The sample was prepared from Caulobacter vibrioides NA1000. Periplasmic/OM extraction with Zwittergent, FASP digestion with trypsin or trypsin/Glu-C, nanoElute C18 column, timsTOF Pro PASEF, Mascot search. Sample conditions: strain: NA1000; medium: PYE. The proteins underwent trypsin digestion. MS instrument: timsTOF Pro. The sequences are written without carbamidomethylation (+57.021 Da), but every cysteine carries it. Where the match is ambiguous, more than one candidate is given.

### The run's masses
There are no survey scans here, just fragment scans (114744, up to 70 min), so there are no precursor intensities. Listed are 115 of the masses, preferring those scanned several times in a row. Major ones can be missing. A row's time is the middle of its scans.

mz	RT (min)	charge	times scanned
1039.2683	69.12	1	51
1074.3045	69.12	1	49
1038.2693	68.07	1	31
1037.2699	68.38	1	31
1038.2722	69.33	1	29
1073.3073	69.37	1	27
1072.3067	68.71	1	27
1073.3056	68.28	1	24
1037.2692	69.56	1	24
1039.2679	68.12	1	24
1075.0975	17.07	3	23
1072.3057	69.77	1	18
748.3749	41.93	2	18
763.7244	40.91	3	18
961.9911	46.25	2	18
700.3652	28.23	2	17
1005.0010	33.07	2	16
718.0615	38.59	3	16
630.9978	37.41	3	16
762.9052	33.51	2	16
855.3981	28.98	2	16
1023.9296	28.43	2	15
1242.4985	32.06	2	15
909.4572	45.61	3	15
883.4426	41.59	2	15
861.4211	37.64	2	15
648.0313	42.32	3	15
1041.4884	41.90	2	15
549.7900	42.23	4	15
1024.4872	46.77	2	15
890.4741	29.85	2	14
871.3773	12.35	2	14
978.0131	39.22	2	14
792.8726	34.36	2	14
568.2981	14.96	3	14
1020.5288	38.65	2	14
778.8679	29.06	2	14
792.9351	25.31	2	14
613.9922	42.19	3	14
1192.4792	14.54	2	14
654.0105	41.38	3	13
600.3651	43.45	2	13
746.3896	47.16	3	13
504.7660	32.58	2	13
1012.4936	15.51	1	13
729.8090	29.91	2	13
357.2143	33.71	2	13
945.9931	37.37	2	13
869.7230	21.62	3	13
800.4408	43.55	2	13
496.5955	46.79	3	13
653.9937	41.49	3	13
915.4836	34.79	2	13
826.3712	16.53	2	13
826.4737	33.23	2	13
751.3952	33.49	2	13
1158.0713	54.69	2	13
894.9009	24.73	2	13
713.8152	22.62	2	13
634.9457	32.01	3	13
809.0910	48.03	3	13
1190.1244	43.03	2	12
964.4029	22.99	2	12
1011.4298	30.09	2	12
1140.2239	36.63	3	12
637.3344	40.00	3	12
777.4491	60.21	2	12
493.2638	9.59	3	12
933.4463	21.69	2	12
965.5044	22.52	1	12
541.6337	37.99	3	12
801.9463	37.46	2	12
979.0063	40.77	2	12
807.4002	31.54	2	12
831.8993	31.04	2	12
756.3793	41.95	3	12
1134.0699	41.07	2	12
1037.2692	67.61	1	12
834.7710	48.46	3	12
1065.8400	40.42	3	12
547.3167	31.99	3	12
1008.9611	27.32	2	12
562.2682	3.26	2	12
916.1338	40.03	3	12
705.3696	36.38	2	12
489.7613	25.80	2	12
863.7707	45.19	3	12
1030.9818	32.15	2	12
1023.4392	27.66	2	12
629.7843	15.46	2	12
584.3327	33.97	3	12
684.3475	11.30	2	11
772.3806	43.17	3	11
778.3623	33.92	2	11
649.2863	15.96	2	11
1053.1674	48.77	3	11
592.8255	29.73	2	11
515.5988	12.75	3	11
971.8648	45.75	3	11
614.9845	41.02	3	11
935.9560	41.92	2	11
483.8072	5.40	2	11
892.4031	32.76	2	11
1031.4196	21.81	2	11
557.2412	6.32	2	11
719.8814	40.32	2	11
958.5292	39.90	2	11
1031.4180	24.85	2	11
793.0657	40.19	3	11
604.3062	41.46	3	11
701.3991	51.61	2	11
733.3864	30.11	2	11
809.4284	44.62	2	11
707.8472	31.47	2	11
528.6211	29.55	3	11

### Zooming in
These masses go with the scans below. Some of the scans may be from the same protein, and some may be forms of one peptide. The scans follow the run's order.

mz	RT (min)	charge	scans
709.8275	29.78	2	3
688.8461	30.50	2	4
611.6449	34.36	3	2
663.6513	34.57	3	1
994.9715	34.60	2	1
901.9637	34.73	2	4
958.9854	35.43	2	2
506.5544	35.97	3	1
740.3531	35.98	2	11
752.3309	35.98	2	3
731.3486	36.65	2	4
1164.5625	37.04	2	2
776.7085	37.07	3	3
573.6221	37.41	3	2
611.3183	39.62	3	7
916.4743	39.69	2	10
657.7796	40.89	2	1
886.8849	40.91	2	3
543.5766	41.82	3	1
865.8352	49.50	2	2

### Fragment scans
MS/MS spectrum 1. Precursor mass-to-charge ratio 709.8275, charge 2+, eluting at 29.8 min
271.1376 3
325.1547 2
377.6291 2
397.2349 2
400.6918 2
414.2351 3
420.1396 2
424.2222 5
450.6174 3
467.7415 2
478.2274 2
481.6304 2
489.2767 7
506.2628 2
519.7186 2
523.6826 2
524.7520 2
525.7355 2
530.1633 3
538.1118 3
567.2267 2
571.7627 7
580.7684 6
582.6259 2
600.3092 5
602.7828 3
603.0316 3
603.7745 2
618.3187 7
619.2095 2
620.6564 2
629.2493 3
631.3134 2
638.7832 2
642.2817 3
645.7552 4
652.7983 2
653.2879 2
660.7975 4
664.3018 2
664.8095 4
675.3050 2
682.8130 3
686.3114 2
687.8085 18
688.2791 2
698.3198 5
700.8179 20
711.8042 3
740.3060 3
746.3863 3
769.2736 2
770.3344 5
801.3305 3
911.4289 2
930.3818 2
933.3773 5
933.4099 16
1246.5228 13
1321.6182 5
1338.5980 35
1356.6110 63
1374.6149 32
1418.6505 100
ID: no peptide assigned

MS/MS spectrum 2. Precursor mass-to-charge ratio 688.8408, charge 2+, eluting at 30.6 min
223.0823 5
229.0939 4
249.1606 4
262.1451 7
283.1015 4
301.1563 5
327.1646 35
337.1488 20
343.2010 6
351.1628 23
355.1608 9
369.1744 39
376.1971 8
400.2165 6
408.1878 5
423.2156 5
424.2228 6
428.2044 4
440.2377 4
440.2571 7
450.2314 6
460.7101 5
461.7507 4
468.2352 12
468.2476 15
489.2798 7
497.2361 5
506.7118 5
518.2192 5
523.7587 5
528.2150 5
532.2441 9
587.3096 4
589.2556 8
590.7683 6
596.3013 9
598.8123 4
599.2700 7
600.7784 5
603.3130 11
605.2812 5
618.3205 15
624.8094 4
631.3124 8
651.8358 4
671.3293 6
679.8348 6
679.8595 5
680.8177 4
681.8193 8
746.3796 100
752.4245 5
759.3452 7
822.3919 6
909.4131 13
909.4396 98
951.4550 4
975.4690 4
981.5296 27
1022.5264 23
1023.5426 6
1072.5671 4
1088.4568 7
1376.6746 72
ID: VDGT(-h2o)LYGAELGGSR
Match confidence: very low, 20%
Alternatives: VD(-h2o)GTLYGAELGGSR (very low, 15%)
From: TonB-dependent receptor (CCNA_03248, A0A0H3CB68), if the peptide is right
Fragment ions for the leading candidate:
376.1971 y(4)
489.2798 y(5)
618.3205 y(6)
746.3796 y(8)
909.4396 y(9)
1022.5264 y(10)
355.1608 b(4)
468.2476 b(5)
631.3124 b(6)
301.1563 y(3)-H2O
337.1488 b(4)-H2O
450.2314 b(5)-H2O
327.1646 a(4)
603.3130 a(6)
679.8348 p-H2O 2+
1376.6746 p
369.1744 int(DGT(-h2o)L)

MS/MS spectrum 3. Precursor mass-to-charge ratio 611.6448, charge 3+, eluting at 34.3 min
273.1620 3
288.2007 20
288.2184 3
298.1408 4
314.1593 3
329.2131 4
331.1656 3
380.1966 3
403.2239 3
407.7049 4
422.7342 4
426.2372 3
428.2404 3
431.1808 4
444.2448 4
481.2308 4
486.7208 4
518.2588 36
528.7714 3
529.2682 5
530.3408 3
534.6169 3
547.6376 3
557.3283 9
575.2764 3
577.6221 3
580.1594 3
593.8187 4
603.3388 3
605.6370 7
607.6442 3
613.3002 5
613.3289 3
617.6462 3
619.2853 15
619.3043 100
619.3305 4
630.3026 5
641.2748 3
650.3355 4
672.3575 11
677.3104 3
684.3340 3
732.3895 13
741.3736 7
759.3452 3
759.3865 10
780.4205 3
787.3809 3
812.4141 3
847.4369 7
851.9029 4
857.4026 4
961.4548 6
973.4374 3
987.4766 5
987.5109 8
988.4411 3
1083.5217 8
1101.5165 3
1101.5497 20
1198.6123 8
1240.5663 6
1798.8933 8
ID: IKSDIDSLDNITN(deam)DLR
Match confidence: high, 98%
From: TonB-dependent receptor (CCNA_03248, A0A0H3CB68)
Fragment ions:
288.2007 y(2)
403.2239 y(3)
518.2588 y(4)
619.3043 y(5)
732.3895 y(6)
961.4548 y(8)
481.2308 y(8) 2+
329.2131 b(3)
444.2448 b(4)
557.3283 b(5)
672.3575 b(6)
759.3865 b(7)
380.1966 b(7) 2+
987.5109 b(9)
1101.5497 b(10)
528.7714 y(9)-H2O 2+
529.2682 y(9)-NH3 2+
630.3026 y(11)-NH3 2+
787.3809 y(14)-H2O 2+
851.9029 y(15)-NH3 2+
426.2372 b(4)-H2O
741.3736 b(7)-H2O
1083.5217 b(10)-H2O
605.6370 p-H2O 3+

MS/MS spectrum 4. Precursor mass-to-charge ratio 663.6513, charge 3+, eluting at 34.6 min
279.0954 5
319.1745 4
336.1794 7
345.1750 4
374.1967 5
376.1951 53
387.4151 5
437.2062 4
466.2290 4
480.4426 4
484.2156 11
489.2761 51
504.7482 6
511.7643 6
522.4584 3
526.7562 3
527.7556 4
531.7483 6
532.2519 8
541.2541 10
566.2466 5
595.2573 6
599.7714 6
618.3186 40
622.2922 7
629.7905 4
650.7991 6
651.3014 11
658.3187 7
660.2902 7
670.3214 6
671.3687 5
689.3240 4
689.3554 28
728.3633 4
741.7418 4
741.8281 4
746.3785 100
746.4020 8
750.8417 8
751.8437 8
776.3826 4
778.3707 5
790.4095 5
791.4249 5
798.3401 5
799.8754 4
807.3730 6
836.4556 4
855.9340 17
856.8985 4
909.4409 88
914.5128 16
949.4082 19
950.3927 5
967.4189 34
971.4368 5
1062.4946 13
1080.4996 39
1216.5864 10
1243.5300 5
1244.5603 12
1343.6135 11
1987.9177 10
ID: YDMGKVDGTLYGAELGGSR
Match confidence: high, 99%
From: TonB-dependent receptor (CCNA_03248, A0A0H3CB68)
Fragment ions:
319.1745 y(3)
376.1951 y(4)
489.2761 y(5)
618.3186 y(6)
689.3554 y(7)
746.3785 y(8)
909.4409 y(9)
511.7643 y(10) 2+
790.4095 y(16) 2+
855.9340 y(17) 2+
279.0954 b(2)
595.2573 b(5)
967.4189 b(9)
484.2156 b(9) 2+
1080.4996 b(10)
622.2922 b(11) 2+
650.7991 b(12) 2+
750.8417 b(14) 2+
807.3730 b(15) 2+
336.1794 y(7)-H2O 2+
728.3633 y(8)-H2O
689.3240 y(14)-NH3 2+
949.4082 b(9)-H2O
950.3927 b(9)-NH3
1062.4946 b(10)-H2O
531.7483 b(10)-H2O 2+
532.2519 b(10)-NH3 2+
741.8281 b(14)-H2O 2+

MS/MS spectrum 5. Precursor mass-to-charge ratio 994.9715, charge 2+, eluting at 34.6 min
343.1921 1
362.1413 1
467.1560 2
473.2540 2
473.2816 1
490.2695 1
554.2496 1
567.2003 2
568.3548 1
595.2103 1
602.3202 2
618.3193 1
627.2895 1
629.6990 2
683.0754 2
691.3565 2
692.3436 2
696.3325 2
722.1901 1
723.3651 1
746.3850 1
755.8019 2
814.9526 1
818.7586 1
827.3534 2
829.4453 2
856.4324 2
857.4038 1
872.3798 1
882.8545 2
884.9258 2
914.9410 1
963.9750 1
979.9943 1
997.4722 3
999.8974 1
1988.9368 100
ID: YDMGKVDGTLYGAELGGSR
Match confidence: low, 60%
From: TonB-dependent receptor (CCNA_03248, A0A0H3CB68), if the peptide is right
Fragment ions:
618.3193 y(6)
746.3850 y(8)
467.1560 b(4)
1988.9368 p

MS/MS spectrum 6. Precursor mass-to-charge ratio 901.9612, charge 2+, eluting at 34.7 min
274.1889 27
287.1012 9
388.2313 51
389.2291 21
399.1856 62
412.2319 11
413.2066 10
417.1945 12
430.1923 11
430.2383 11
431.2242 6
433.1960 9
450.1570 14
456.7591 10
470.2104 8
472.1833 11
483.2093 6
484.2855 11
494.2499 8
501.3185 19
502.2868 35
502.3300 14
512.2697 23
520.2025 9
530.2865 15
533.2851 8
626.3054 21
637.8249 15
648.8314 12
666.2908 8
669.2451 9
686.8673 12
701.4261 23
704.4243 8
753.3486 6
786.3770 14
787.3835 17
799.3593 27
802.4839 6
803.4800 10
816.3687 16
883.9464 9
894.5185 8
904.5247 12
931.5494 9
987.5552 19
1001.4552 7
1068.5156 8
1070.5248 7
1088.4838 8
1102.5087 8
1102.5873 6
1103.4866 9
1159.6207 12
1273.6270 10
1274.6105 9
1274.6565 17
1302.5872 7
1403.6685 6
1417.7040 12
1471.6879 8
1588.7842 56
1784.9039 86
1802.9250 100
ID: TLTDVNGDGQTSLINVR
Match confidence: high, 99%
From: TonB-dependent receptor (CCNA_03248, A0A0H3CB68)
Fragment ions:
274.1889 y(2)
388.2313 y(3)
501.3185 y(4)
701.4261 y(6)
802.4839 y(7)
987.5552 y(9)
1102.5873 y(10)
1159.6207 y(11)
1273.6270 y(12)
686.8673 y(13) 2+
1588.7842 y(15)
530.2865 b(5)
816.3687 b(8)
1001.4552 b(10)
1102.5087 b(11)
484.2855 y(4)-NH3
456.7591 y(8)-H2O 2+
786.3770 y(15)-NH3 2+
413.2066 b(4)-H2O
512.2697 b(5)-H2O
626.3054 b(6)-H2O
799.3593 b(8)-NH3
502.2868 a(5)
1802.9250 p
287.1012 int(NGD)
430.1923 int(TDVN)

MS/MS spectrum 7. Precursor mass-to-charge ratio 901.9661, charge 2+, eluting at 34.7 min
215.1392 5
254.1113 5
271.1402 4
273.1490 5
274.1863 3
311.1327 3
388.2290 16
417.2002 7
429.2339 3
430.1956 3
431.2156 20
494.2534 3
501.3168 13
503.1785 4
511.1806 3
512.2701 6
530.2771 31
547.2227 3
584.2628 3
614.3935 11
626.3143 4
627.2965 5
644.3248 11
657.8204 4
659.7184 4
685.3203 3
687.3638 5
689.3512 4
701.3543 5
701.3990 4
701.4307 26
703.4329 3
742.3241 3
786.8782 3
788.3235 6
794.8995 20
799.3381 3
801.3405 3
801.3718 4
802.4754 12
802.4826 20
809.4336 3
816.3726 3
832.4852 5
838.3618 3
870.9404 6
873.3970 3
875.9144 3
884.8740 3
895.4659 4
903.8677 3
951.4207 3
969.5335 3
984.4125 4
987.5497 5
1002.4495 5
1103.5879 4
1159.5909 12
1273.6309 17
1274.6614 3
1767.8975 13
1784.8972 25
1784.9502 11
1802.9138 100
The same precursor as scan 6 and at about the same time. Recurring here: that scan's b(8), y(2), y(3), y(4), y(6), y(7), y(9) and y(12).
ID: TLTDVNGDGQTSLINVR
Match confidence: high, 99%
From: TonB-dependent receptor (CCNA_03248, A0A0H3CB68)
Fragment ions:
274.1863 y(2)
388.2290 y(3)
501.3168 y(4)
614.3935 y(5)
701.4307 y(6)
802.4754 y(7)
987.5497 y(9)
1159.5909 y(11)
1273.6309 y(12)
794.8995 y(15) 2+
215.1392 b(2)
431.2156 b(4)
530.2771 b(5)
644.3248 b(6)
701.3543 b(7)
816.3726 b(8)
873.3970 b(9)
969.5335 y(9)-H2O
512.2701 b(5)-H2O
626.3143 b(6)-H2O
627.2965 b(6)-NH3
799.3381 b(8)-NH3
984.4125 b(10)-NH3
1802.9138 p
271.1402 int(VNG)
429.2339 int(LTDV)
430.1956 int(TDVN)

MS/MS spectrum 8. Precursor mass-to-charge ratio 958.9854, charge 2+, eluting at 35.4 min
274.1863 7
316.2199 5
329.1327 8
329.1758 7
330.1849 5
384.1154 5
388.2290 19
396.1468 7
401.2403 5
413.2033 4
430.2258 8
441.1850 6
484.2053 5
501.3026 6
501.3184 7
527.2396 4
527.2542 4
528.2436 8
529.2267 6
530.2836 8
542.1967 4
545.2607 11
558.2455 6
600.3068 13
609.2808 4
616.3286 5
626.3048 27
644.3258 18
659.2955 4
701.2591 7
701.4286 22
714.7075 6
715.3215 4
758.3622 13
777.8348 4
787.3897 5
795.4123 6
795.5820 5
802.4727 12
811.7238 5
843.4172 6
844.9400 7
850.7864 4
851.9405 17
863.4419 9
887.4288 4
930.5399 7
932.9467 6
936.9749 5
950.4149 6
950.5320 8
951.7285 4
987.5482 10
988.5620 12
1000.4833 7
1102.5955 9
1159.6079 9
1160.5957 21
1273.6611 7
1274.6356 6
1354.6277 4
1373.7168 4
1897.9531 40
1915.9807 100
Relative to scan 7, the neutral mass is about 114.04 Da heavier. Recurring here: scan 7's y(2), y(3), y(4), y(6), y(7), y(9) and y(11). Moved by the same mass: that scan's b(2) to 329.1758 (b(3) here), b(4) to 545.2607 (b(5) here), b(5) to 644.3258 (b(6) here), b(6) to 758.3622 (b(7) here).
ID: NTLTDVNGDGQTSLINVR
Match confidence: high, 99%
From: TonB-dependent receptor (CCNA_03248, A0A0H3CB68)
Fragment ions:
274.1863 y(2)
388.2290 y(3)
501.3184 y(4)
701.4286 y(6)
802.4727 y(7)
930.5399 y(8)
987.5482 y(9)
1102.5955 y(10)
1159.6079 y(11)
1273.6611 y(12)
329.1758 b(3)
430.2258 b(4)
545.2607 b(5)
644.3258 b(6)
758.3622 b(7)
413.2033 b(4)-NH3
527.2396 b(5)-H2O
626.3048 b(6)-H2O
616.3286 a(6)

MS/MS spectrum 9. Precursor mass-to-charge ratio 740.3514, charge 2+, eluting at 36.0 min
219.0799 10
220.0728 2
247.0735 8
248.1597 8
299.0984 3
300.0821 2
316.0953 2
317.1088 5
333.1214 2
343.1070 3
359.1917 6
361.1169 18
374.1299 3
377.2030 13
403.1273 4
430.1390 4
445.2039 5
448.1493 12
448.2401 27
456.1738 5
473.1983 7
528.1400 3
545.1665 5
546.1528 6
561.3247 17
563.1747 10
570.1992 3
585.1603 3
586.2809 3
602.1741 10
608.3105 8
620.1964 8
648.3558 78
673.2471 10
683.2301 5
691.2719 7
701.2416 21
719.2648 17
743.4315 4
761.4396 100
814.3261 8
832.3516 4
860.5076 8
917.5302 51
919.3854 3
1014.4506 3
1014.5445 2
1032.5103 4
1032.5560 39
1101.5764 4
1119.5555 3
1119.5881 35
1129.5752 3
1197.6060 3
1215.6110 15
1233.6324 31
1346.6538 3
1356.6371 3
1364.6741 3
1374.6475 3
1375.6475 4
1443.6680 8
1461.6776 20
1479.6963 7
ID: DMNSDGVISLAETK
Match confidence: high, 99%
From: TonB-dependent receptor (CCNA_03248, A0A0H3CB68)
Fragment ions:
248.1597 y(2)
377.2030 y(3)
448.2401 y(4)
561.3247 y(5)
648.3558 y(6)
761.4396 y(7)
860.5076 y(8)
917.5302 y(9)
1032.5560 y(10)
1119.5881 y(11)
1233.6324 y(12)
1364.6741 y(13)
247.0735 b(2)
361.1169 b(3)
448.1493 b(4)
563.1747 b(5)
620.1964 b(6)
719.2648 b(7)
832.3516 b(8)
919.3854 b(9)
359.1917 y(3)-H2O
743.4315 y(7)-H2O
1014.5445 y(10)-H2O
1101.5764 y(11)-H2O
1215.6110 y(12)-H2O
608.3105 y(12)-H2O 2+
1346.6538 y(13)-H2O
343.1070 b(3)-H2O
430.1390 b(4)-H2O
545.1665 b(5)-H2O
546.1528 b(5)-NH3
1014.4506 b(10)-H2O
219.0799 a(2)
333.1214 a(3)
691.2719 a(7)
1479.6963 p
299.0984 int(NSD-H2O)
317.1088 int(NSD)
374.1299 int(NSDG)

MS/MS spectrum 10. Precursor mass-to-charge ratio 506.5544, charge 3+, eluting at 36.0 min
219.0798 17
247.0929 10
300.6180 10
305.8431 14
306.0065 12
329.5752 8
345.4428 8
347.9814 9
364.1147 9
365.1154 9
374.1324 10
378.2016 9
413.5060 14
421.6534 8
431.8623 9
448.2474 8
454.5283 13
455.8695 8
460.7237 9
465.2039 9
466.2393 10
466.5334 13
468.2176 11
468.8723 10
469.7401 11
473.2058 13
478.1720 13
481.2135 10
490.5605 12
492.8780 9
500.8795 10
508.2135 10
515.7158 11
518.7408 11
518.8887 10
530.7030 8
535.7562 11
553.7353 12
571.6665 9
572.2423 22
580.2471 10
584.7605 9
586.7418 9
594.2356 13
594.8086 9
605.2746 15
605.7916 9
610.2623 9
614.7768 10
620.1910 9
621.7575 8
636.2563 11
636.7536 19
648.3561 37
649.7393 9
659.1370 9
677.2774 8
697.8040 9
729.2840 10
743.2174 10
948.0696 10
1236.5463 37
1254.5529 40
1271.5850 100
ID: unknown

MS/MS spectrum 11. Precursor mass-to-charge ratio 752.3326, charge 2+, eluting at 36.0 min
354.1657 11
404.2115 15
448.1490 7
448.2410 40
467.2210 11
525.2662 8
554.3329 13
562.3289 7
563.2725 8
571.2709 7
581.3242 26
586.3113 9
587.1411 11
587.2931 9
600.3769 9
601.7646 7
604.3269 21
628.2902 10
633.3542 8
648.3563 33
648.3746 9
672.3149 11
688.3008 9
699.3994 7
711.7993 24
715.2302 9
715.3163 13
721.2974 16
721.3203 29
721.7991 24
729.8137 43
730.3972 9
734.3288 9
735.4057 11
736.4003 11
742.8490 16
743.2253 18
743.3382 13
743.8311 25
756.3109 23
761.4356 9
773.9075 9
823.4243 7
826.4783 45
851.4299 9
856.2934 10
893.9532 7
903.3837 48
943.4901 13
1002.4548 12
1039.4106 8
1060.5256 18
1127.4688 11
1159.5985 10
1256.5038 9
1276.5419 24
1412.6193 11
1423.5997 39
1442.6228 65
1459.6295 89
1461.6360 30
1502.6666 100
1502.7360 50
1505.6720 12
Compared with scan 9, the neutral mass is about 23.96 Da heavier. The peaks in common include scan 9's b(4), y(4), y(6) and y(7). Moved by the same mass: scan 9's b(5) to 587.1411, b(7) to 743.2253.
ID: DMNSDGVISLAETK plus an aluminium ion in place of three protons (+23.958 Da), site not determined
Match confidence: fairly high, 90%
From: TonB-dependent receptor (CCNA_03248, A0A0H3CB68)
Fragment ions:
448.2410 y(4)
648.3563 y(6)
761.4356 y(7)
448.1490 b(4)
587.1411 b(5)
743.2253 b(7)
1127.4688 b(11)
1256.5038 b(12)
563.2725 y(11)-H2O 2+
1039.4106 b(10)-NH3
715.2302 a(7)

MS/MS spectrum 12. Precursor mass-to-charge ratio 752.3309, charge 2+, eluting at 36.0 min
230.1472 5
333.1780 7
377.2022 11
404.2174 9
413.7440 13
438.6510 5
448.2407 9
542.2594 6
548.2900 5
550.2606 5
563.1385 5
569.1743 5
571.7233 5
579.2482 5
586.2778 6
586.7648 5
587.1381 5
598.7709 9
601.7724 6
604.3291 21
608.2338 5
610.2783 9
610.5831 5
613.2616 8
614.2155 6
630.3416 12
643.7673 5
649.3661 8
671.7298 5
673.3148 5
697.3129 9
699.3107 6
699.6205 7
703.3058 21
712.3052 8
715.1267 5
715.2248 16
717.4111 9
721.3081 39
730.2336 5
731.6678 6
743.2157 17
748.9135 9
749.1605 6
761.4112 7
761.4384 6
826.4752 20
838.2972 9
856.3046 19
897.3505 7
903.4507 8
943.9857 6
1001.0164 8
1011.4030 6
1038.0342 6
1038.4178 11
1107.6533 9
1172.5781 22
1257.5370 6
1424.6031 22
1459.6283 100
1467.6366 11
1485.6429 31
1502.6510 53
ID: DMNSDGVISLAETK with an aluminium ion in place of three protons (+23.958 Da); the site is not settled
Match confidence: low, 40%
From: TonB-dependent receptor (CCNA_03248, A0A0H3CB68), if the peptide is right
Fragment ions:
377.2022 y(3)
448.2407 y(4)
761.4384 y(7)
587.1381 b(5)
743.2157 b(7)
856.3046 b(8)
230.1472 y(2)-H2O
630.3416 y(6)-H2O
838.2972 b(8)-H2O
1038.4178 b(10)-H2O
715.2248 a(7)

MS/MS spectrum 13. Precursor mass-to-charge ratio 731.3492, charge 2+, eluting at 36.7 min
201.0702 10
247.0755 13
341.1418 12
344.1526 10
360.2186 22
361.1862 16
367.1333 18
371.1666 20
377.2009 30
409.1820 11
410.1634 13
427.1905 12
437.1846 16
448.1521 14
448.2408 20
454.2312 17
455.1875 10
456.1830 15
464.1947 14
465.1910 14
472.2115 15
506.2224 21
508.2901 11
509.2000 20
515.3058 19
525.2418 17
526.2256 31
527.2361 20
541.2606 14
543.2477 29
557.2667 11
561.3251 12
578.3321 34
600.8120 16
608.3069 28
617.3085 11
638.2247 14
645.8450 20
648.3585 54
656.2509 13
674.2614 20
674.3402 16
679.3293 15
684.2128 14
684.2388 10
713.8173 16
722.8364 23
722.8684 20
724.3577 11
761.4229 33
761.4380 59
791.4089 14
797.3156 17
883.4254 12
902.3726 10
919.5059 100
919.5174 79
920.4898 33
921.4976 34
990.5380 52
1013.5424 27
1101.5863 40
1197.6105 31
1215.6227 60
Compared with scan 9, the neutral mass is about 18.00 Da lighter. Shared peaks include scan 9's b(2), b(4), y(3), y(4), y(5), y(6) and y(7). Shifted by that mass: scan 9's y(11) to 1101.5863, y(12) to 1215.6227.
ID: DMNSD(-h2o)GVISLAETK
Match confidence: medium, 75%
Alternatives: DMNS(-h2o)DGVISLAETK (very low, 15%)
From: TonB-dependent receptor (CCNA_03248, A0A0H3CB68)
Fragment ions for the leading candidate:
377.2009 y(3)
448.2408 y(4)
561.3251 y(5)
648.3585 y(6)
761.4380 y(7)
1101.5863 y(11)
1215.6227 y(12)
608.3069 y(12) 2+
247.0755 b(2)
448.1521 b(4)
1197.6105 y(12)-H2O
684.2388 b(7)-NH3
797.3156 b(8)-NH3
722.8364 p-NH3 2+

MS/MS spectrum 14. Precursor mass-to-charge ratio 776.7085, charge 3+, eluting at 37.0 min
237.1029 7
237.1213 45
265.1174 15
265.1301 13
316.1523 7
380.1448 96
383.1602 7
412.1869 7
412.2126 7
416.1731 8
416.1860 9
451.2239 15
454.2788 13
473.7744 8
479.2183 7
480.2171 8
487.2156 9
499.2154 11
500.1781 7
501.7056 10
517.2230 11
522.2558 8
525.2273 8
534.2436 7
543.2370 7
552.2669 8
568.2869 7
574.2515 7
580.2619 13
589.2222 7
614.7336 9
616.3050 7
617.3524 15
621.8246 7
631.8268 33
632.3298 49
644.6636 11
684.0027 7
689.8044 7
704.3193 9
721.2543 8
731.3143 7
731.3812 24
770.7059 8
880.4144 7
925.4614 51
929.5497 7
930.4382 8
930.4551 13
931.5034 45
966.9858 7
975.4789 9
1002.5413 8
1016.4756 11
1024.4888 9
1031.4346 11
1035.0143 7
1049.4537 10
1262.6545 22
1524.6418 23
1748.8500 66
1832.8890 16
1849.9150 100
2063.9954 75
ID: TYDVTNSVDAPYASINYHIGK
Match confidence: high, 99%
From: TonB-dependent receptor (CCNA_03248, A0A0H3CB68)
Fragment ions:
454.2788 y(4)
617.3524 y(5)
731.3812 y(6)
931.5034 y(8)
1002.5413 y(9)
1262.6545 y(11)
631.8268 y(11) 2+
1748.8500 y(16)
1849.9150 y(17)
925.4614 y(17) 2+
2063.9954 y(19)
265.1174 b(2)
380.1448 b(3)
479.2183 b(4)
580.2619 b(5)
880.4144 b(8)
1832.8890 y(17)-NH3
1049.4537 b(10)-NH3
237.1213 a(2)
552.2669 a(5)
770.7059 p-H2O 3+
316.1523 int(DVT)
632.3298 y(11) 2+ M+1

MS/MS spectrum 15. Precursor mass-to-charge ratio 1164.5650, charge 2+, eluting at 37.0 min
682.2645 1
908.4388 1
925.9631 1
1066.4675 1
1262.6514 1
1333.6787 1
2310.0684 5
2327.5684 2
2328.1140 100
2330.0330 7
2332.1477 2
ID: TYDVTNSVDAPYASINYHIGK
Match confidence: low, 60%
From: TonB-dependent receptor (CCNA_03248, A0A0H3CB68), if the peptide is right
Fragment ions:
1262.6514 y(11)
1333.6787 y(12)
1066.4675 b(10)
2328.1140 p

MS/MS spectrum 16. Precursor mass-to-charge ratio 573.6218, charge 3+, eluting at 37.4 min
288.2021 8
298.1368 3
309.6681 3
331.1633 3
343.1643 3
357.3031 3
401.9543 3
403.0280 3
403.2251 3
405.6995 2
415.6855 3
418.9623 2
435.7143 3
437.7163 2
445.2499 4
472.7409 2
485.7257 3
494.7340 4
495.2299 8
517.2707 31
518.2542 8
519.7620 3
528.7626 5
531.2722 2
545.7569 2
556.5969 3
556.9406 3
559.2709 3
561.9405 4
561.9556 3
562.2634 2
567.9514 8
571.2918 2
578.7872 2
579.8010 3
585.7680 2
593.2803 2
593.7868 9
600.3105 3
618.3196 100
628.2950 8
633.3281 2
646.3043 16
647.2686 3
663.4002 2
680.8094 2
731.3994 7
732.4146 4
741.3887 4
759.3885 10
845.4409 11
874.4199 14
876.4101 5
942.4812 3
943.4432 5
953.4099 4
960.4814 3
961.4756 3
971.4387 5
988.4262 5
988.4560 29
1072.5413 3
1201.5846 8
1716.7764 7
Relative to scan 3, the neutral mass is about 114.07 Da lighter. Shared peaks include that scan's y(2) and y(3). Moved by the same mass: scan 3's y(6) to 618.3196 (y(5) here).
ID: KSDIDSLDNITNDLR
Match confidence: high, 99%
From: TonB-dependent receptor (CCNA_03248, A0A0H3CB68)
Fragment ions:
288.2021 y(2)
403.2251 y(3)
517.2707 y(4)
618.3196 y(5)
309.6681 y(5) 2+
731.3994 y(6)
845.4409 y(7)
960.4814 y(8)
331.1633 b(3)
559.2709 b(5)
646.3043 b(6)
759.3885 b(7)
874.4199 b(8)
437.7163 b(8) 2+
988.4560 b(9)
494.7340 b(9) 2+
600.3105 y(5)-H2O
942.4812 y(8)-H2O
943.4432 y(8)-NH3
528.7626 y(9)-NH3 2+
628.2950 b(6)-H2O
741.3887 b(7)-H2O
971.4387 b(9)-NH3
485.7257 b(9)-H2O 2+
593.2803 b(11)-NH3 2+
567.9514 p-NH3 3+

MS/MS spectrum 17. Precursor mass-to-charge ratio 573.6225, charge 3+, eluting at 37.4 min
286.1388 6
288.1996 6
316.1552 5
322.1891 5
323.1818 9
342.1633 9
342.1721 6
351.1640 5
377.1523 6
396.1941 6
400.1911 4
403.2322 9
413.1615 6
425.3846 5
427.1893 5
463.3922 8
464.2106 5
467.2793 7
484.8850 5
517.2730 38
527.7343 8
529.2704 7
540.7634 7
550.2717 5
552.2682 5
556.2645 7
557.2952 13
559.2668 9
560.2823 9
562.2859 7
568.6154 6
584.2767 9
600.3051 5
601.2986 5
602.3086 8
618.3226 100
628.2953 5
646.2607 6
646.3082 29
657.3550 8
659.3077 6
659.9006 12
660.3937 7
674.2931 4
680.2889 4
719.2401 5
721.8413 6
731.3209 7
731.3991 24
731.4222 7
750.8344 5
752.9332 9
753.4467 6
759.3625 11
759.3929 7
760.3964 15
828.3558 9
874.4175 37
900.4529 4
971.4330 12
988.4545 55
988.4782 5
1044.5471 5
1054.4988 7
Same precursor as scan 16 and at about the same time. Recurring here: that scan's b(7), b(8), b(9), y(2), y(3), y(4), y(5) and y(6).
ID: KSDIDSLDNITNDLR
Match confidence: high, 99%
From: TonB-dependent receptor (CCNA_03248, A0A0H3CB68)
Fragment ions:
288.1996 y(2)
403.2322 y(3)
517.2730 y(4)
618.3226 y(5)
731.3991 y(6)
559.2668 b(5)
646.3082 b(6)
759.3929 b(7)
874.4175 b(8)
988.4545 b(9)
600.3051 y(5)-H2O
601.2986 y(5)-NH3
628.2953 b(6)-H2O
971.4330 b(9)-NH3

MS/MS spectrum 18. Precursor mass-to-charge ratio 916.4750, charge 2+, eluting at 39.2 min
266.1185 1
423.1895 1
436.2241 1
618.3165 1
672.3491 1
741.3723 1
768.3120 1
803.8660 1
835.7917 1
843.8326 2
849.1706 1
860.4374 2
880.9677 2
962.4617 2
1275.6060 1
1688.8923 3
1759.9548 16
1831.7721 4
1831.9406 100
ID: IKSDIDSLDNITNDLR
Match confidence: low, 60%
From: TonB-dependent receptor (CCNA_03248, A0A0H3CB68), if the peptide is right
Fragment ions:
618.3165 y(5)
1275.6060 y(11)
672.3491 b(6)
741.3723 b(7)-H2O
1831.9406 p

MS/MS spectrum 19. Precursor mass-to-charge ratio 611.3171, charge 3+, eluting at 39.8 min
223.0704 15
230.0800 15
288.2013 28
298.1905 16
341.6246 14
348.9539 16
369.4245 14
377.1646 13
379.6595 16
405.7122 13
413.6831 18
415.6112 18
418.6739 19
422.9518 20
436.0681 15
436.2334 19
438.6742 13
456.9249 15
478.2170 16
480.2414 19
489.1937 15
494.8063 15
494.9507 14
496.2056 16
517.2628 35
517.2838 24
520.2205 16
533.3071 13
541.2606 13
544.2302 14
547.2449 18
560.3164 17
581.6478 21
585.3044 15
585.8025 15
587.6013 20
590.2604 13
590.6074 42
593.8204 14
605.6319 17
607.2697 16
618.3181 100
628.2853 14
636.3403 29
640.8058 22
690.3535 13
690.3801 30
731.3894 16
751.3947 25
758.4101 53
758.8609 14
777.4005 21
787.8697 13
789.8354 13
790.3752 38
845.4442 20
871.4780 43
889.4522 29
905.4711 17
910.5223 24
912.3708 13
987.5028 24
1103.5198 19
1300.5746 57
Against scan 3, this peptide measures about 0.98 Da lighter. Shared peaks include scan 3's b(9) and y(2). Moved by the same mass: scan 3's y(5) to 618.3181.
ID: IKSDIDSLDNITNDLR
Match confidence: fairly high, 90%
From: TonB-dependent receptor (CCNA_03248, A0A0H3CB68)
Fragment ions:
288.2013 y(2)
618.3181 y(5)
845.4442 y(7)
987.5028 b(9)
605.6319 p-NH3 3+

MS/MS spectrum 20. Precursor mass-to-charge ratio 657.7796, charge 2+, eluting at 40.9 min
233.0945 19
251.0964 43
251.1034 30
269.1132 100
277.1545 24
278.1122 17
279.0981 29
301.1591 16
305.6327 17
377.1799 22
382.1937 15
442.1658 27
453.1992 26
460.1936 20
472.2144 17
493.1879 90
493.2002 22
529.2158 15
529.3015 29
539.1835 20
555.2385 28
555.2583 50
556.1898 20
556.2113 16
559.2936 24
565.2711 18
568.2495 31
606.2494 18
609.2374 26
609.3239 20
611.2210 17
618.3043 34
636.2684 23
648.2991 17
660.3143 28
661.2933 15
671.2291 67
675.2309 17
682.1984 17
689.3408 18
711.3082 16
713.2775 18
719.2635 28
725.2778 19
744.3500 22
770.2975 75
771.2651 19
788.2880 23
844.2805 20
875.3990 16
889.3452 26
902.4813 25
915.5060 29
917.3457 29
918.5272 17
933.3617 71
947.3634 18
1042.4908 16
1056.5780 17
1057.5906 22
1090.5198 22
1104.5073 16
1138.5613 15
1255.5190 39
ID: VDYDYNYLSY
Match confidence: medium, 65%
From: TonB-dependent receptor (CCNA_03248, A0A0H3CB68), if the peptide is right
Fragment ions:
269.1132 y(2)
382.1937 y(3)
493.1879 b(4)
770.2975 b(6)
933.3617 b(7)
251.1034 y(2)-H2O

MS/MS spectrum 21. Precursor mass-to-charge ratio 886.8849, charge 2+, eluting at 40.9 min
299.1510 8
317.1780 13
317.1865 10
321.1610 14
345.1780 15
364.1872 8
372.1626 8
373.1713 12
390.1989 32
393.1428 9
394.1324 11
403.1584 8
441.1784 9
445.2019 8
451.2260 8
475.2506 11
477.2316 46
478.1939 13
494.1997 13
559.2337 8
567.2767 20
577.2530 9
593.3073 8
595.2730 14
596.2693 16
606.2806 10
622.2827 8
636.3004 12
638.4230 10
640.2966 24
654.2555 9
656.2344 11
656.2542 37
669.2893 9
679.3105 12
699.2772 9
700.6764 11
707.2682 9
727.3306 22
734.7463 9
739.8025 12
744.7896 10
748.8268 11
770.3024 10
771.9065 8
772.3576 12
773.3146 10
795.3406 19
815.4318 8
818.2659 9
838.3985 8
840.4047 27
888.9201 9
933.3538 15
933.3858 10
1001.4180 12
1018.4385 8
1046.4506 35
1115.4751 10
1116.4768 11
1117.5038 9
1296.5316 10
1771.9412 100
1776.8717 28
ID: VDYDYNYLSYSTGVN
Match confidence: high, 99%
From: TonB-dependent receptor (CCNA_03248, A0A0H3CB68)
Fragment ions:
390.1989 y(4)
477.2316 y(5)
640.2966 y(6)
727.3306 y(7)
840.4047 y(8)
1117.5038 y(10)
656.2542 b(5)
770.3024 b(6)
933.3538 b(7)
1046.4506 b(8)
1296.5316 b(10)
373.1713 y(4)-NH3
622.2827 y(6)-H2O
1115.4751 b(9)-H2O
345.1780 int(STGV)
364.1872 int(YLS)
393.1428 int(DYN)
441.1784 int(YNY)
1116.4768 b(9)-H2O M+1

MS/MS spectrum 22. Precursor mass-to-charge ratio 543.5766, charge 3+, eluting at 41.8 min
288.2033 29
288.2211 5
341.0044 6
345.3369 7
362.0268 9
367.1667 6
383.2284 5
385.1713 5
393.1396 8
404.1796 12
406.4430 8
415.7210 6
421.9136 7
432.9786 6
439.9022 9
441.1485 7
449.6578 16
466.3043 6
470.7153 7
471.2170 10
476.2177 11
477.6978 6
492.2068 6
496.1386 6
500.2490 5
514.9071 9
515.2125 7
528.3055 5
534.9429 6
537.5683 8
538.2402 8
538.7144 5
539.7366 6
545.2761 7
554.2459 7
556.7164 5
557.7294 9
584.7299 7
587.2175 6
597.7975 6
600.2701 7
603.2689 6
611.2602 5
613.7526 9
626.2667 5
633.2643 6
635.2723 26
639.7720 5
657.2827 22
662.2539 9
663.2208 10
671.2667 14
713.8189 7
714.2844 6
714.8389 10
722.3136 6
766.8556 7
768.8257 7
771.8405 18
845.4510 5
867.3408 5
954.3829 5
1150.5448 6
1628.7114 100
ID: SDIDSLDNITNDLR, carrying a calcium ion in place of two protons (+37.947 Da) at an undetermined site
Match confidence: low, 40%
From: TonB-dependent receptor (CCNA_03248, A0A0H3CB68), if the peptide is right
Fragment ions:
288.2033 y(2)
845.4510 y(7)
657.2827 y(11) 2+
713.8189 y(12) 2+
476.2177 y(12) 3+
500.2490 y(4)-NH3
537.5683 p-H2O 3+
1628.7114 p

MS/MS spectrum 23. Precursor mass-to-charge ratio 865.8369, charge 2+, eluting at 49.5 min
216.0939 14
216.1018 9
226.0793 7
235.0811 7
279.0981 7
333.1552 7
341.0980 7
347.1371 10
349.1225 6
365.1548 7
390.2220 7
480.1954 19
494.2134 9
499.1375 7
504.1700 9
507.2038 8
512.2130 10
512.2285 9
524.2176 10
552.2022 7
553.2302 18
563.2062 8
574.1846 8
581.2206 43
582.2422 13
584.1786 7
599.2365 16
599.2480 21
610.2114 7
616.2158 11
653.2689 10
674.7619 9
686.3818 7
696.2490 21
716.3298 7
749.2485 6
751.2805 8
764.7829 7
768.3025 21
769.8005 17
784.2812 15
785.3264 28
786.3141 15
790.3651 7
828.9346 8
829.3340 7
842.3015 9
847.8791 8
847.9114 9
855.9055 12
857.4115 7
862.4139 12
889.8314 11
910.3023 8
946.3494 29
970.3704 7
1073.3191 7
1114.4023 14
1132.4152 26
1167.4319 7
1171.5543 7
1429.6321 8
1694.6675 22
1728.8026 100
ID: SSQDYDSYWSFMNT
Match confidence: fairly high, 90%
From: TonB-dependent receptor (CCNA_03248, A0A0H3CB68)
Fragment ions:
365.1548 y(3)
512.2130 y(4)
599.2480 y(5)
785.3264 y(6)
581.2206 b(5)
696.2490 b(6)
946.3494 b(8)
1132.4152 b(9)
216.1018 y(2)-H2O
347.1371 y(3)-H2O
494.2134 y(4)-H2O
768.3025 y(6)-NH3
563.2062 b(5)-H2O
1114.4023 b(9)-H2O
524.2176 int(SYWS)

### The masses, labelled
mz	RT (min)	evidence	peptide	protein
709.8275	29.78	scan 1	unassigned	-
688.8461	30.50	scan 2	VDGT(-h2o)LYGAELGGSR (only a guess)	TonB-dependent receptor (A0A0H3CB68), if the peptide is right
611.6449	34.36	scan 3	IKSDIDSLDNITN(deam)DLR	TonB-dependent receptor (A0A0H3CB68)
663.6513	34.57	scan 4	YDMGKVDGTLYGAELGGSR	TonB-dependent receptor (A0A0H3CB68)
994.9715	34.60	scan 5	YDMGKVDGTLYGAELGGSR (uncertain)	TonB-dependent receptor (A0A0H3CB68), if the peptide is right
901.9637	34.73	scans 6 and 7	TLTDVNGDGQTSLINVR	TonB-dependent receptor (A0A0H3CB68)
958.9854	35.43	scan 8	NTLTDVNGDGQTSLINVR	TonB-dependent receptor (A0A0H3CB68)
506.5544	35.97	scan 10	unassigned	-
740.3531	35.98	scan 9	DMNSDGVISLAETK	TonB-dependent receptor (A0A0H3CB68)
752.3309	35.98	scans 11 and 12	DMNSDGVISLAETK plus an aluminium ion in place of three protons (+23.958 Da), site not determined	TonB-dependent receptor (A0A0H3CB68)
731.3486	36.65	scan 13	DMNSD(-h2o)GVISLAETK (site uncertain)	TonB-dependent receptor (A0A0H3CB68)
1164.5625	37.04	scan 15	TYDVTNSVDAPYASINYHIGK (uncertain)	TonB-dependent receptor (A0A0H3CB68), if the peptide is right
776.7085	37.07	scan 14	TYDVTNSVDAPYASINYHIGK	TonB-dependent receptor (A0A0H3CB68)
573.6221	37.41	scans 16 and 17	KSDIDSLDNITNDLR	TonB-dependent receptor (A0A0H3CB68)
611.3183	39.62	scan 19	IKSDIDSLDNITNDLR	TonB-dependent receptor (A0A0H3CB68)
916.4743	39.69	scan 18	IKSDIDSLDNITNDLR (uncertain)	TonB-dependent receptor (A0A0H3CB68), if the peptide is right
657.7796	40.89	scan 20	VDYDYNYLSY (uncertain)	TonB-dependent receptor (A0A0H3CB68), if the peptide is right
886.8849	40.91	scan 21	VDYDYNYLSYSTGVN	TonB-dependent receptor (A0A0H3CB68)
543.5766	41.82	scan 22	SDIDSLDNITNDLR with a calcium ion in place of two protons (+37.947 Da) (unlocalised) (only a guess)	TonB-dependent receptor (A0A0H3CB68), if the peptide is right
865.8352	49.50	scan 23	SSQDYDSYWSFMNT	TonB-dependent receptor (A0A0H3CB68)

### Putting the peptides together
- Scans 3, 4, 6, 7, 8, 9, 11, 13, 14, 16, 17, 19, 21 and 23: 9 peptides of TonB-dependent receptor (CCNA_03248, A0A0H3CB68). These scans cover residues 409-424, 445-474, 499-519, 528-546, 553-566 and 578-592 of its 837 residues. Scans 2, 5, 12, 15, 18, 20 and 22 may belong here too.